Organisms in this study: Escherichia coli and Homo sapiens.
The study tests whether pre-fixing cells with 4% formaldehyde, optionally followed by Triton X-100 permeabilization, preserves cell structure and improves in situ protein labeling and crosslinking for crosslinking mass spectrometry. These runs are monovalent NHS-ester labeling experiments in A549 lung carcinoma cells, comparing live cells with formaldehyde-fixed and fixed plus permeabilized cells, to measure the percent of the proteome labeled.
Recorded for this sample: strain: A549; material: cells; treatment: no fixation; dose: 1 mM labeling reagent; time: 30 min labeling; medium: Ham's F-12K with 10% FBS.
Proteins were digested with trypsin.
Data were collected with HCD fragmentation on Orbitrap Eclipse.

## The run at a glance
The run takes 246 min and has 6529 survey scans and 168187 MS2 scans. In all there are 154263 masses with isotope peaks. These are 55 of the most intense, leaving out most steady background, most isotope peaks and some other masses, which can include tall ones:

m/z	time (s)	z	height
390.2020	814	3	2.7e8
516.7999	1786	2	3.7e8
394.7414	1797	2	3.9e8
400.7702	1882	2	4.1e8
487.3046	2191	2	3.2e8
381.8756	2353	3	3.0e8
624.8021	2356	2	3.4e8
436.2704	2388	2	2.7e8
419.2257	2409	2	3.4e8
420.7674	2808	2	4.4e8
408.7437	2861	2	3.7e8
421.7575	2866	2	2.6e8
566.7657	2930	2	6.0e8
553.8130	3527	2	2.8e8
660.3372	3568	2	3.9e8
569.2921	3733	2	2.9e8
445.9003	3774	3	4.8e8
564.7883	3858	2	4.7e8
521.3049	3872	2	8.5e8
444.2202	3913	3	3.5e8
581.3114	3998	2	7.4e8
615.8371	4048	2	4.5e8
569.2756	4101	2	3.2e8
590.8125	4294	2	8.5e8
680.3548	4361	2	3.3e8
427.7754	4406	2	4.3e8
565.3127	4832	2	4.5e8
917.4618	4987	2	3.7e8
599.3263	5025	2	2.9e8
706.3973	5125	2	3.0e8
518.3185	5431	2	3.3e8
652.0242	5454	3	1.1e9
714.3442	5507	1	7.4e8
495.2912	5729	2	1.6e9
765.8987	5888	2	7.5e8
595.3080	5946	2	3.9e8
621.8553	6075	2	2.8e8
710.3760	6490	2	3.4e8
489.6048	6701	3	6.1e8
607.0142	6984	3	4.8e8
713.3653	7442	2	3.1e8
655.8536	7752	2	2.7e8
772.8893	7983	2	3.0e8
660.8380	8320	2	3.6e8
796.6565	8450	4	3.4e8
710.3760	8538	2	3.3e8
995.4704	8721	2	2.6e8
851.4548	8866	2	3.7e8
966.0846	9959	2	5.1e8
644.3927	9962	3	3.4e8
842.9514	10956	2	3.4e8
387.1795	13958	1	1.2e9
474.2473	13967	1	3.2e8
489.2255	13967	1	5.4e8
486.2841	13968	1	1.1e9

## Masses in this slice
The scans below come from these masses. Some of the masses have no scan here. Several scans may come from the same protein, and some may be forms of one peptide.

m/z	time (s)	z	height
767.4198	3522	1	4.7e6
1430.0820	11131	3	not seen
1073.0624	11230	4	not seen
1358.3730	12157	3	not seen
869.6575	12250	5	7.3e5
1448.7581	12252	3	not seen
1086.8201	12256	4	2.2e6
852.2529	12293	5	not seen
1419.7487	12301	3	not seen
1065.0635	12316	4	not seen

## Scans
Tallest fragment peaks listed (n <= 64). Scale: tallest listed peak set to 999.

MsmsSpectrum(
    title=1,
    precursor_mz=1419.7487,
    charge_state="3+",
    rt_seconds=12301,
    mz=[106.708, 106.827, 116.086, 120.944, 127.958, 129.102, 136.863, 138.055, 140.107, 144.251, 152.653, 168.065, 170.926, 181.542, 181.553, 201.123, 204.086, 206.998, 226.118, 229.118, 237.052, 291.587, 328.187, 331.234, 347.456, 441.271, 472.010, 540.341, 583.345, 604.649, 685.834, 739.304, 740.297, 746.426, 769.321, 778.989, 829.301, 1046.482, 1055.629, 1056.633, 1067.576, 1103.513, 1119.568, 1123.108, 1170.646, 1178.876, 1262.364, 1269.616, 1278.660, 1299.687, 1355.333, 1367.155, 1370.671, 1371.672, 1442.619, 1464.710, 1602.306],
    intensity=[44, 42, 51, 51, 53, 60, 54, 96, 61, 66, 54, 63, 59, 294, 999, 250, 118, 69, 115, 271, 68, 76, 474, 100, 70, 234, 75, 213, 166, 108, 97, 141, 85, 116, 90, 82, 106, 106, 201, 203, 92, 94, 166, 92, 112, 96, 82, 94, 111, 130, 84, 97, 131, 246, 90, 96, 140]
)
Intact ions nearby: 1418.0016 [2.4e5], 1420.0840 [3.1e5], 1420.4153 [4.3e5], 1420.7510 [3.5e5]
Potential peptides:
- DIVLVAYSALGSHREEPWVDPNSPVLLEDPVLC[+57.0215]ALAK[+56.0262]K [0.35]
- DIVLVAYSALGSHREEPWVDPNSPVLLEDPVLC[+57.0215]ALAKK[+56.0262] [0.05]
Protein: Aldo-keto reductase family 1 member C1 (AKR1C1, Q04828) (or a close relative), if the peptide is right
Fragment matches, taking the likeliest candidate:
ion	m/z
b3	328.187
b2	229.118
a2	201.123
b4	441.271
b5	540.341
y9 13C	1056.633
y9	1055.629
b20 2+	1119.568
y11	1299.687
y6	746.426
y10	1170.646
y2	331.234
y1-H2O	129.102

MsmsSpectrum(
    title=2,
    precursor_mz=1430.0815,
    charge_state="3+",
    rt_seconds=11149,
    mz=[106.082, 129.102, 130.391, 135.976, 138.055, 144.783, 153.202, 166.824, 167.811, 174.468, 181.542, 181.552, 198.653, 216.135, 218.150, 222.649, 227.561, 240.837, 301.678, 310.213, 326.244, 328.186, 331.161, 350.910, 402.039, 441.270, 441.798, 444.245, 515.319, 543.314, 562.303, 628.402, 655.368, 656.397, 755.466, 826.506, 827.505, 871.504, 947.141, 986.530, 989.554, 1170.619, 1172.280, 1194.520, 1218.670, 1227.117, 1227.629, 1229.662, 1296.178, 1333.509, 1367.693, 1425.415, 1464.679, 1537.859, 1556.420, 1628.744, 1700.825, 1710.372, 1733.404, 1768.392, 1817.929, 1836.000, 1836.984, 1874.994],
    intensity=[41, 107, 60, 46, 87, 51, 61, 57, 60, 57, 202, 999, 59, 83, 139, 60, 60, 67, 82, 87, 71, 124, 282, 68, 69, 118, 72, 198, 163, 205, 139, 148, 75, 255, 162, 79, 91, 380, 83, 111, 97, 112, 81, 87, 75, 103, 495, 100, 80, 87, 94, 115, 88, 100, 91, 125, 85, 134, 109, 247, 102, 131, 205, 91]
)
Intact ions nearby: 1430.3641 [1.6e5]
Potential peptides:
- SKDIVLVAYSALGSHREEPWVDPNSPVLLEDPVLC[+57.0215]ALAK [0.90]
Protein: Aldo-keto reductase family 1 member C1 (AKR1C1, Q04828) (or a close relative)
Fragment matches:
ion	m/z
y8	871.504
b3	331.161
b6	656.397
b5	543.314
b4	444.245
a5	515.319
b7	755.466
a6	628.402
y5	562.303
y2	218.150
y17	1836.000
int DIV	328.186
int DIVL	441.270
y9	986.530
y1-H2O	129.102
b22 2+	1227.117
y14	1537.859
b9	989.554
b25-NH3 2+	1367.693
int PVL	310.213
b2	216.135
y23 2+	1296.178
b8	826.506
int IVL	326.244

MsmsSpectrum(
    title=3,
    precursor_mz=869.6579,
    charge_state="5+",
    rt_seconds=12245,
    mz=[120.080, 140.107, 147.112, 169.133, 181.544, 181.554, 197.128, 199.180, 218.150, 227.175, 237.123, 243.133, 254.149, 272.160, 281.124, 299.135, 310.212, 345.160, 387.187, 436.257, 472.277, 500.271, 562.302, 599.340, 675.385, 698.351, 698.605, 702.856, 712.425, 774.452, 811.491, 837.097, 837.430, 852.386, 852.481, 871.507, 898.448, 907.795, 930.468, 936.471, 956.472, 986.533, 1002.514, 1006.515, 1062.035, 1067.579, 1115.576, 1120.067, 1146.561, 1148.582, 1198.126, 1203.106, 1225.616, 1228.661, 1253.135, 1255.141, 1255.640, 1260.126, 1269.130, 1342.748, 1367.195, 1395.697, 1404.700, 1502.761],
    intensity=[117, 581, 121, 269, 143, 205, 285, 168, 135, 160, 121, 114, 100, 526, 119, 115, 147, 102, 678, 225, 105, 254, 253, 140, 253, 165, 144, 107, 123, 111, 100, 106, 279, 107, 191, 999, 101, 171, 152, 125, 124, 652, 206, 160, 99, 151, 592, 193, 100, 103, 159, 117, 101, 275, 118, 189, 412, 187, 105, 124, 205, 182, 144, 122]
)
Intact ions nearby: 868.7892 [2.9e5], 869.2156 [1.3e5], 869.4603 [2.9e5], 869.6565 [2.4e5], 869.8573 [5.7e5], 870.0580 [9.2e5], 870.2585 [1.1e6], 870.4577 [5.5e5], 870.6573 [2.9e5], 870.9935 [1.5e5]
Potential peptides:
- SK[+56.0262]DIVLVAYSALGSHREEPWVDPNSPVLLEDPVLC[+57.0215]ALAK [0.40]
Protein: Aldo-keto reductase family 1 member C1 (AKR1C1, Q04828) (or a close relative), if the peptide is right
Fragment matches:
ion	m/z
y8	871.507
b3	387.187
y9	986.533
y10	1115.576
b2	272.160
b22 2+ 13C	1255.640
int PV	197.128
b22 3+ 13C	837.430
y11	1228.661
int PV-CO	169.133
b4	500.271
y5	562.302
y6	675.385
y8 2+	436.257
b22 2+	1255.141
b25-NH3 2+	1395.697
int LL-CO	199.180
int LL	227.175
int PVL	310.212
b5	599.340
y2	218.150
b25 3+	936.471
b6	712.425
y1	147.112
int PNS-H2O	281.124
int PNS	299.135
int LE	243.133
y7	774.452
b22 3+	837.097
a4	472.277
int LC[+57.0215]A	345.160
b7	811.491
b2-H2O	254.149

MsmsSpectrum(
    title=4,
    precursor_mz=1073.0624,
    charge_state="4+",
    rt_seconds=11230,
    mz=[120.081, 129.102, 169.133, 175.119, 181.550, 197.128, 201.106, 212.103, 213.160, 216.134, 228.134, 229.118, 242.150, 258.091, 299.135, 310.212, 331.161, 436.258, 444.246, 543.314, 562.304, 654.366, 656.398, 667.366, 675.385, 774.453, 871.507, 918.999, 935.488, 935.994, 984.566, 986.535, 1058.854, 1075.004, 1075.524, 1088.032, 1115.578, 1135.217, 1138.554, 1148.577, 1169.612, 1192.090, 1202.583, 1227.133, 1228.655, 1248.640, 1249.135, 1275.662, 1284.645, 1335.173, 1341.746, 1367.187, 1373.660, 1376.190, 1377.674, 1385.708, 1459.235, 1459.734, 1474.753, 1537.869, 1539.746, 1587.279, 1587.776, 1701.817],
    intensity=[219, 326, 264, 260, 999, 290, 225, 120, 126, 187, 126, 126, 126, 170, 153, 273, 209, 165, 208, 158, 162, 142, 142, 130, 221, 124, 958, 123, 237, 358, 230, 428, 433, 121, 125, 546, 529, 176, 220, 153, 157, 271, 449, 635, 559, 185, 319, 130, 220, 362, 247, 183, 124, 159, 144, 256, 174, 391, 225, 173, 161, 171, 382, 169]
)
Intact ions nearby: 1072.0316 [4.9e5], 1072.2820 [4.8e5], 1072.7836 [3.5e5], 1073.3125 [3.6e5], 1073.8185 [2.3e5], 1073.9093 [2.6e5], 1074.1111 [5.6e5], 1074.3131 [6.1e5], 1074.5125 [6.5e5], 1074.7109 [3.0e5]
Potential peptides:
- SKDIVLVAYSALGSHREEPWVDPNSPVLLEDPVLC[+57.0215]ALAK isolated at M+1 [0.75]
- SKDIVLVAYSALGSHREEPWVDPN[+0.9840]SPVLLEDPVLC[+57.0215]ALAK [0.10]
Protein: Aldo-keto reductase family 1 member C1 (AKR1C1, Q04828) (or a close relative)
Fragment matches, taking the likeliest candidate:
ion	m/z
y8	871.507
b22 2+	1227.133
y11	1228.655
y10	1115.578
y9	986.535
y1-H2O	129.102
int PVL	310.212
y12	1341.746
y6	675.385
b3	331.161
b4	444.246
b2	216.134
b25-H2O 2+	1367.187
y14	1537.869
y8 2+	436.258
y5	562.304
b25 2+	1376.190
b5	543.314
b21 2+	1169.612
int PNS	299.135
b6	656.398
int PVLC[+57.0215]AL	654.366
b23 2+	1275.662
int PVLLED	667.366
int ALG	242.150
y7	774.453

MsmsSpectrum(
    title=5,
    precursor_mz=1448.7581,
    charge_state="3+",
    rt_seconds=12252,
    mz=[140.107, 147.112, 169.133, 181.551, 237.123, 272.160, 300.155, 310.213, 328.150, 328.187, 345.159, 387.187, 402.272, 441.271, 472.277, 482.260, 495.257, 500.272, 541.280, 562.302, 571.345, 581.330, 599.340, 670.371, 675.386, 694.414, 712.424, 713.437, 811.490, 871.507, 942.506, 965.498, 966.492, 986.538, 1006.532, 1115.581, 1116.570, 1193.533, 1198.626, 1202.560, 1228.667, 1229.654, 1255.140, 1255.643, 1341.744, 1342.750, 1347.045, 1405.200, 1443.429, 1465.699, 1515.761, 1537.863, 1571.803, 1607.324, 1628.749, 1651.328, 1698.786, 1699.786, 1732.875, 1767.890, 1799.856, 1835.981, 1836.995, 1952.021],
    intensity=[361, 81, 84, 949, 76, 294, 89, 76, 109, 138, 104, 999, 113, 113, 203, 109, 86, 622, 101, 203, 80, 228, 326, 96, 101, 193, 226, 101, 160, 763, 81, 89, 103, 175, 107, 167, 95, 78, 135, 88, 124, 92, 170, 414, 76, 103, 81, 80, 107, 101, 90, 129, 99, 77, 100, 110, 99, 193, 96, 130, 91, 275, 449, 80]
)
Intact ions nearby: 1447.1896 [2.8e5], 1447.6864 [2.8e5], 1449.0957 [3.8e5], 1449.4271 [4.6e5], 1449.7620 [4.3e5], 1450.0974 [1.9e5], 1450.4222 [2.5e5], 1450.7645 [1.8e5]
Potential peptides:
- SK[+56.0262]DIVLVAYSALGSHREEPWVDPNSPVLLEDPVLC[+57.0215]ALAK [0.40]
Protein: Aldo-keto reductase family 1 member C1 (AKR1C1, Q04828) (or a close relative), if the peptide is right
Fragment matches:
ion	m/z
b3	387.187
y8	871.507
b4	500.272
y17 13C	1836.995
b22 2+ 13C	1255.643
b5	599.340
b2	272.160
y17	1835.981
b5-H2O	581.330
b6	712.424
y5	562.302
a4	472.277
b6-H2O	694.414
y9	986.538
b22 2+	1255.140
y10	1115.581
b7	811.490
int DIV	328.187
y14	1537.863
y11	1228.667
y4	402.272
int DIVL	441.271
b4-H2O	482.260
b18 2+	1006.532
int LC[+57.0215]A	345.159
y12 13C	1342.750
int PVLC[+57.0215]A	541.280
y6	675.386
int K[+56.0262]D	300.155
int PNSPV	495.257
y1	147.112
a5	571.345
int PVL	310.213
y12	1341.744

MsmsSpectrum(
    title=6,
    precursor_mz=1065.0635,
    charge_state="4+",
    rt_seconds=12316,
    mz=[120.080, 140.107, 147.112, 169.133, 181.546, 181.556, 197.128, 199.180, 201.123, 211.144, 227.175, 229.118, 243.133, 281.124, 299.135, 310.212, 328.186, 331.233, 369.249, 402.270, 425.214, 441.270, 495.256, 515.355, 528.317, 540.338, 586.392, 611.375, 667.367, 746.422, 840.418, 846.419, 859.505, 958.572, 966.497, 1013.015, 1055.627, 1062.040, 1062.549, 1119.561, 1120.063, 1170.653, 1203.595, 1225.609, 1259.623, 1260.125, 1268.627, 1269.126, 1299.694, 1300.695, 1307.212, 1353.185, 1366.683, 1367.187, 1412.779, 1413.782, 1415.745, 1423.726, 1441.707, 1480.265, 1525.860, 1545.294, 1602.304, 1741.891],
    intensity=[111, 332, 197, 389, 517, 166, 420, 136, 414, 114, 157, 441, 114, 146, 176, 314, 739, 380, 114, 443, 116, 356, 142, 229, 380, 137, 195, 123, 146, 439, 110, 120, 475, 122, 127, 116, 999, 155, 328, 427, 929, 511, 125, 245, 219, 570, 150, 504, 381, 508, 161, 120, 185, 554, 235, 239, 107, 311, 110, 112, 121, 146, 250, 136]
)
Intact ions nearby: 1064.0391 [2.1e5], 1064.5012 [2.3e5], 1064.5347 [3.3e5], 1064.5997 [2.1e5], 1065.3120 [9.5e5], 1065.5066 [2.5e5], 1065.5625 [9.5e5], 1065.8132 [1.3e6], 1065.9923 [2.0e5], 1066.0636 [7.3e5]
Potential peptides:
- DIVLVAYSALGSHREEPWVDPNSPVLLEDPVLC[+57.0215]ALAK[+56.0262]K [0.90]
Protein: Aldo-keto reductase family 1 member C1 (AKR1C1, Q04828) (or a close relative)
Fragment matches:
ion	m/z
y9	1055.627
b20 2+ 13C	1120.063
b3	328.186
b23-H2O 2+ 13C	1260.125
b25 2+ 13C	1367.187
y10	1170.653
y11 13C	1300.695
y7	859.505
y3	402.270
b2	229.118
y6	746.422
b20 2+	1119.561
int PV	197.128
a2	201.123
int PV-CO	169.133
y11	1299.694
y2	331.233
y9 2+	528.317
b4	441.270
b19 2+ 13C	1062.549
int PVL	310.212
y12 13C	1413.782
y12	1412.779
y4	515.355
b23-H2O 2+	1259.623
y1	147.112
y5	586.392
b25 2+	1366.683
int PNS	299.135
int LL	227.175
b19 2+	1062.040
b23 2+	1268.627
int PNS-H2O	281.124
int PVLLED	667.367
int PNSPV	495.256
b5	540.338
int LL-CO	199.180
b6	611.375
y8	958.572
y13	1525.860
int LAK[+56.0262]	369.249
int LE	243.133

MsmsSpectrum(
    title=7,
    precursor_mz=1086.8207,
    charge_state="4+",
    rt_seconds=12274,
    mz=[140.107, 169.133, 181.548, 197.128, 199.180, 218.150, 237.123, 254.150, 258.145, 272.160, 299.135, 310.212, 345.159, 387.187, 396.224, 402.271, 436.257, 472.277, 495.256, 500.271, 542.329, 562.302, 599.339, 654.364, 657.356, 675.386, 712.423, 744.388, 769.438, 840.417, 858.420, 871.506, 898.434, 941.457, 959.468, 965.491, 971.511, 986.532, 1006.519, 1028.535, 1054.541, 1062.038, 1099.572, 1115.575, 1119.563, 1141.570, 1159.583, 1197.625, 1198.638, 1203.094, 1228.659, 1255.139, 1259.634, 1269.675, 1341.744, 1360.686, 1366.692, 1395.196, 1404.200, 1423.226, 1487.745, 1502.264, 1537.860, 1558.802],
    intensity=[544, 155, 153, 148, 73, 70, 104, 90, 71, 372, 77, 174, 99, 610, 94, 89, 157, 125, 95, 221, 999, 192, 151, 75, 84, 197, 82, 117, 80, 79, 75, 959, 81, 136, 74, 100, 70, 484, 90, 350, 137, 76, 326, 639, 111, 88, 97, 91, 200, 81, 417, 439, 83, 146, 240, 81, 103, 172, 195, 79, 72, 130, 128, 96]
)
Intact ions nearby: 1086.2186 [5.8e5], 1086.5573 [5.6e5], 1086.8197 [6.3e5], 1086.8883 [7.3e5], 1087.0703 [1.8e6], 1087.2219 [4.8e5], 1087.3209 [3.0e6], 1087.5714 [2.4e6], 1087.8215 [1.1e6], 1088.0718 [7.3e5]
Relative to scan 2, this peptide measures about 56.03 Da heavier. The peaks in common include scan 2's y2, y5, y8, y9 and y14. Moved by the same mass: scan 2's b2 to 272.160, b3 to 387.187, b4 to 500.271, b5 to 599.339, b6 to 712.423.
Potential peptides:
- SK[+56.0262]DIVLVAYSALGSHREEPWVDPNSPVLLEDPVLC[+57.0215]ALAK [0.90]
Protein: Aldo-keto reductase family 1 member C1 (AKR1C1, Q04828) (or a close relative)
Fragment matches:
ion	m/z
y8	871.506
y10	1115.575
b3	387.187
y9	986.532
b22 2+	1255.139
y11	1228.659
b2	272.160
y12	1341.744
b4	500.271
y6	675.386
b25 2+	1404.200
y5	562.302
int PVL	310.212
b25-H2O 2+	1395.196
y8 2+	436.257
int PV-CO	169.133
b5	599.339
int PV	197.128
b27 2+	1502.264
y14	1537.860
a4	472.277
int LC[+57.0215]A	345.159
b28 2+	1558.802
int PNSPV	495.256
b21 2+	1197.625
b2-H2O	254.150
b18 2+	1006.519
y4	402.271
b6	712.423
b24 2+	1360.686
y14 2+	769.438
int PNS	299.135
int PVLC[+57.0215]AL	654.364
int LGS	258.145
y2	218.150

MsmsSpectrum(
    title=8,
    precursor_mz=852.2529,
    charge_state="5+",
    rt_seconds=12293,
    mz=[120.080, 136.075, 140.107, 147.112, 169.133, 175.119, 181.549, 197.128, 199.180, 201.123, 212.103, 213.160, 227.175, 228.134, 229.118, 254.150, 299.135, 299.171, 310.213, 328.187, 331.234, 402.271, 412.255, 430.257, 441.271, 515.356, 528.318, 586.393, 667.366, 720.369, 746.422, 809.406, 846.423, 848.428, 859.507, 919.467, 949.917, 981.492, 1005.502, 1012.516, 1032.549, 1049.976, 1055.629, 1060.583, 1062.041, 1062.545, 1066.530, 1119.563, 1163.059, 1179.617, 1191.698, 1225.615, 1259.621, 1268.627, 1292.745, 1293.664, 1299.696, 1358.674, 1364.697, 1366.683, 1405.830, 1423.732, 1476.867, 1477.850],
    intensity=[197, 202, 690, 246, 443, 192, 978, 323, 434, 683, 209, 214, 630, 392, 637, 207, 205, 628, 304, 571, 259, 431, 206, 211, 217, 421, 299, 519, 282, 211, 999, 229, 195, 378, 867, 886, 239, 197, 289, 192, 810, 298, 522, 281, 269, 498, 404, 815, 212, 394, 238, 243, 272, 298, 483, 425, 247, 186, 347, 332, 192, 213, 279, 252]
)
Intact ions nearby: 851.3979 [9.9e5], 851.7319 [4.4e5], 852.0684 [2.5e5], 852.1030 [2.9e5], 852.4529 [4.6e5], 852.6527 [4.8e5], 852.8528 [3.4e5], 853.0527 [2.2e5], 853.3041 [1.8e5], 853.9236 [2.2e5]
Potential peptides:
- DIVLVAYSALGSHREEPWVDPNSPVLLEDPVLC[+57.0215]ALAK[+56.0262]K [0.40]
Protein: Aldo-keto reductase family 1 member C1 (AKR1C1, Q04828) (or a close relative), if the peptide is right
Fragment matches:
ion	m/z
y6	746.422
y7	859.507
b20 2+	1119.563
a2	201.123
b2	229.118
int LL	227.175
b3	328.187
y9	1055.629
y5	586.393
b19 2+ 13C	1062.545
int PV-CO	169.133
int LL-CO	199.180
y3	402.271
y4	515.356
b25 2+	1366.683
int PV	197.128
int PVL	310.213
y9 2+	528.318
b23 2+	1268.627
int PVLLED	667.366
b23-H2O 2+	1259.621
b19 2+	1062.041
y2	331.234
y11	1299.696
y1	147.112
b4	441.271
int IV	213.160
y7 2+	430.257
int PN	212.103
int PNS	299.135
imm(Y)	136.075
b18 2+	1012.516

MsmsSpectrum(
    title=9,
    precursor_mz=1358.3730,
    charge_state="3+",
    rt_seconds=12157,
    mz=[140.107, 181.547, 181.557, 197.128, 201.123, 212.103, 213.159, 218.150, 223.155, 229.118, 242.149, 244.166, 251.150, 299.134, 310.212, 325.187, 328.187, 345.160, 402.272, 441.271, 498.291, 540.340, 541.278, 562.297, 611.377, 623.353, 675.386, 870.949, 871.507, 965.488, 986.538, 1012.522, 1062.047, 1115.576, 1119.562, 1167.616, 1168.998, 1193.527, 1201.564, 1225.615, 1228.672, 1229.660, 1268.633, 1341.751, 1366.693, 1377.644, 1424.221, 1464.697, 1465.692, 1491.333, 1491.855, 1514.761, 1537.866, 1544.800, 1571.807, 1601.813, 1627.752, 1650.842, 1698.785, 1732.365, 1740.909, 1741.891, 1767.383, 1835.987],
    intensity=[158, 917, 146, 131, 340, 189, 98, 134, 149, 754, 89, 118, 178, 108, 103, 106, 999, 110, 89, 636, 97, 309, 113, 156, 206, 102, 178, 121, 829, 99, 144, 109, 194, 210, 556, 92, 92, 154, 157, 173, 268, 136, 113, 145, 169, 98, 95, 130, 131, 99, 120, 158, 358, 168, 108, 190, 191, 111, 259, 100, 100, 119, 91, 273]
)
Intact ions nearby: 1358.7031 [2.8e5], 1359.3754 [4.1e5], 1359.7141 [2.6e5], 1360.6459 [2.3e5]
Compared with scan 2, the neutral mass is about 215.13 Da lighter. Shared peaks include that scan's y2, y5, y8, y9, y14 and y17. Moved by the same mass: scan 2's b4 to 229.118 (b2 here), b5 to 328.187 (b3 here), b6 to 441.271 (b4 here), b7 to 540.340 (b5 here), b8 to 611.377 (b6 here).
Potential peptides:
- DIVLVAYSALGSHREEPWVDPNSPVLLEDPVLC[+57.0215]ALAK [0.99]
Protein: Aldo-keto reductase family 1 member C1 (AKR1C1, Q04828) (or a close relative)
Fragment matches:
ion	m/z
b3	328.187
y8	871.507
b2	229.118
b4	441.271
b20 2+	1119.562
y14	1537.866
a2	201.123
b5	540.340
y17	1835.987
y11	1228.672
y10	1115.576
b6	611.377
b19 2+	1062.047
b29 2+	1601.813
int PN	212.103
y6	675.386
b25 2+	1366.693
y27 2+	1514.761
y5	562.297
y12	1341.751
y9	986.538
y2	218.150
int PV	197.128
b16 2+	870.949
int PVLC[+57.0215]A	541.278
b23 2+	1268.633
int LC[+57.0215]A	345.160
b18 2+	1012.522
int PNS	299.134
int PVL	310.212
b16	1740.909
int IV	213.159
y32 2+	1767.383
int ALG	242.149
y4	402.272

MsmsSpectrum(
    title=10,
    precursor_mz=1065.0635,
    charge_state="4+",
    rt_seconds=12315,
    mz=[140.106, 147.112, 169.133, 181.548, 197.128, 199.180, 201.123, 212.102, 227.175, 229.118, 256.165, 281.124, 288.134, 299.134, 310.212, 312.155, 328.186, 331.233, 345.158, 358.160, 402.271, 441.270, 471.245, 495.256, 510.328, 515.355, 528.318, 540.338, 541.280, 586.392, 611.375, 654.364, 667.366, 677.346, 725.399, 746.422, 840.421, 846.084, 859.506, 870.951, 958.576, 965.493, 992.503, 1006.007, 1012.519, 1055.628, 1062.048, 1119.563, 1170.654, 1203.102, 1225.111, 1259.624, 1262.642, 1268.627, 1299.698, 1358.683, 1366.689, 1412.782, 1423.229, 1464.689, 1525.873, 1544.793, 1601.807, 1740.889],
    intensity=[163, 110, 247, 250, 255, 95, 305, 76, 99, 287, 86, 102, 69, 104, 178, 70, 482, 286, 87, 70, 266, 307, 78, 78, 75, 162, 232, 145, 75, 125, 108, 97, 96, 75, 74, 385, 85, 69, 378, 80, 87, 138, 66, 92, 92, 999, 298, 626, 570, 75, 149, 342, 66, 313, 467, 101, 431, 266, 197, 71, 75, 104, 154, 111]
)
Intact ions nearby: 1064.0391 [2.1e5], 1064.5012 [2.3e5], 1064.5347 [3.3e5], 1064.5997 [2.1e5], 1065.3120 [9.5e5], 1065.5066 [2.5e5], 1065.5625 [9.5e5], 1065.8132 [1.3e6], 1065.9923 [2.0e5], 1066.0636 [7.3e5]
The same precursor as scan 6 and at about the same time. Shared peaks include scan 6's y7, y8, y9, y9 2+, y10, y11, y12 and y13.
Potential peptides:
- DIVLVAYSALGSHREEPWVDPNSPVLLEDPVLC[+57.0215]ALAK[+56.0262]K [0.90]
Protein: Aldo-keto reductase family 1 member C1 (AKR1C1, Q04828) (or a close relative)
Fragment matches:
ion	m/z
y9	1055.628
b20 2+	1119.563
y10	1170.654
b3	328.186
y11	1299.698
b25 2+	1366.689
y6	746.422
y7	859.506
b23-H2O 2+	1259.624
b23 2+	1268.627
b4	441.270
a2	201.123
b19 2+	1062.048
b2	229.118
y2	331.233
y3	402.271
y12	1412.782
int PV	197.128
int PV-CO	169.133
y9 2+	528.318
b26 2+	1423.229
int PVL	310.212
y4	515.355
b29 2+	1601.807
b22 2+	1225.111
b5	540.338
y5	586.392
b16	1740.889
y1	147.112
b6	611.375
int PNS	299.134
int PNS-H2O	281.124
int LL	227.175
int PVLC[+57.0215]AL	654.364
int PVLLED	667.366
int LL-CO	199.180
b18 2+	1012.519
int LC[+57.0215]A	345.158
y8	958.576
int AK[+56.0262]	256.165
b16 2+	870.951
int LLED	471.245
int PNSPV	495.256
int PN	212.102
int PVLC[+57.0215]A	541.280
y13	1525.873
int VDP	312.155
int LED	358.160
b23 3+	846.084

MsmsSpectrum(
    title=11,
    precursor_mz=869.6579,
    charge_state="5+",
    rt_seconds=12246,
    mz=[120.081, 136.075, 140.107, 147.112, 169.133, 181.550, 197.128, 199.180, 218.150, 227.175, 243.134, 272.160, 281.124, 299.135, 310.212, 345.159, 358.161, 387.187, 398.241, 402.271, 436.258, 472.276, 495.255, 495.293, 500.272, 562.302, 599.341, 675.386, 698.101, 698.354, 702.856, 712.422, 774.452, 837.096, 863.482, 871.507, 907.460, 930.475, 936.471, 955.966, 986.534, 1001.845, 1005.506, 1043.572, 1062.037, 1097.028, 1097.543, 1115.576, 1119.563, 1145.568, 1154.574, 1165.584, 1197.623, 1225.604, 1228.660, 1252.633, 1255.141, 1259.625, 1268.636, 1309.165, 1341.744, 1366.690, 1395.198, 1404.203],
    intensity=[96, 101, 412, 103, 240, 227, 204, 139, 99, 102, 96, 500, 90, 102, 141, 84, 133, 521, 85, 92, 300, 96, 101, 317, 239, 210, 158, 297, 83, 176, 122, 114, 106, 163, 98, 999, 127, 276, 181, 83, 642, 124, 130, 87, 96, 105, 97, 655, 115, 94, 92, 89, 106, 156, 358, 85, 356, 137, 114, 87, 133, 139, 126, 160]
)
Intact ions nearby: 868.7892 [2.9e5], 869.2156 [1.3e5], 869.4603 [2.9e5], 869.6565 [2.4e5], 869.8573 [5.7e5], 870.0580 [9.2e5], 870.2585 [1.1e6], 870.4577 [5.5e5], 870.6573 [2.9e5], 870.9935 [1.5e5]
The same neutral mass as scan 7, at another charge and at about the same time. The peaks in common include that scan's y5, y6, y8, y8 2+, y9, y10, y11 and y12.
Potential peptides:
- SK[+56.0262]DIVLVAYSALGSHREEPWVDPNSPVLLEDPVLC[+57.0215]ALAK [0.90]
Protein: Aldo-keto reductase family 1 member C1 (AKR1C1, Q04828) (or a close relative)
Fragment matches:
ion	m/z
y8	871.507
y10	1115.576
y9	986.534
b3	387.187
b2	272.160
y11	1228.660
b22 2+	1255.141
y8 2+	436.258
y6	675.386
int PV-CO	169.133
b4	500.272
y5	562.302
int PV	197.128
b25 3+	936.471
b22 3+	837.096
b25 2+	1404.203
b5	599.341
int PVL	310.212
int LL-CO	199.180
y12	1341.744
int LED	358.161
b24 3+	907.460
b25-H2O 2+	1395.198
b27 3+	1001.845
b6	712.422
y7	774.452
b21 2+	1197.623
y1	147.112
int LL	227.175
int PNS	299.135
imm(Y)	136.075
int PNSPV	495.255
y2	218.150
int LE	243.134
a4	472.276
y4	402.271
int PNS-H2O	281.124
int LC[+57.0215]A	345.159

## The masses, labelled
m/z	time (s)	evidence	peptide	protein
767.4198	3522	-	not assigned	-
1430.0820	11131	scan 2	SKDIVLVAYSALGSHREEPWVDPNSPVLLEDPVLC[+57.0215]ALAK	AKR1C1 (or a close relative)
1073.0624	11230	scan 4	SKDIVLVAYSALGSHREEPWVDPNSPVLLEDPVLC[+57.0215]ALAK isolated at M+1 (uncertain)	AKR1C1 (or a close relative)
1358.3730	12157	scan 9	DIVLVAYSALGSHREEPWVDPNSPVLLEDPVLC[+57.0215]ALAK	AKR1C1 (or a close relative)
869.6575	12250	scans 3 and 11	SK[+56.0262]DIVLVAYSALGSHREEPWVDPNSPVLLEDPVLC[+57.0215]ALAK	AKR1C1 (or a close relative)
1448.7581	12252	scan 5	SK[+56.0262]DIVLVAYSALGSHREEPWVDPNSPVLLEDPVLC[+57.0215]ALAK (only a guess)	AKR1C1 (or a close relative), if the peptide is right
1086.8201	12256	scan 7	SK[+56.0262]DIVLVAYSALGSHREEPWVDPNSPVLLEDPVLC[+57.0215]ALAK	AKR1C1 (or a close relative)
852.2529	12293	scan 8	DIVLVAYSALGSHREEPWVDPNSPVLLEDPVLC[+57.0215]ALAK[+56.0262]K (only a guess)	AKR1C1 (or a close relative), if the peptide is right
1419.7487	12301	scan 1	DIVLVAYSALGSHREEPWVDPNSPVLLEDPVLC[+57.0215]ALAK[+56.0262]K (only a guess)	AKR1C1 (or a close relative), if the peptide is right
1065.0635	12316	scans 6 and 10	DIVLVAYSALGSHREEPWVDPNSPVLLEDPVLC[+57.0215]ALAK[+56.0262]K	AKR1C1 (or a close relative)

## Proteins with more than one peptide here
- Scans 2, 4, 6, 7, 9, 10 and 11: 3 peptides of Aldo-keto reductase family 1 member C1 (AKR1C1, Q04828). These scans cover residues 208-247 of its 323 residues. Each could also come from a close relative. Scans 1, 3, 5 and 8 may belong here too.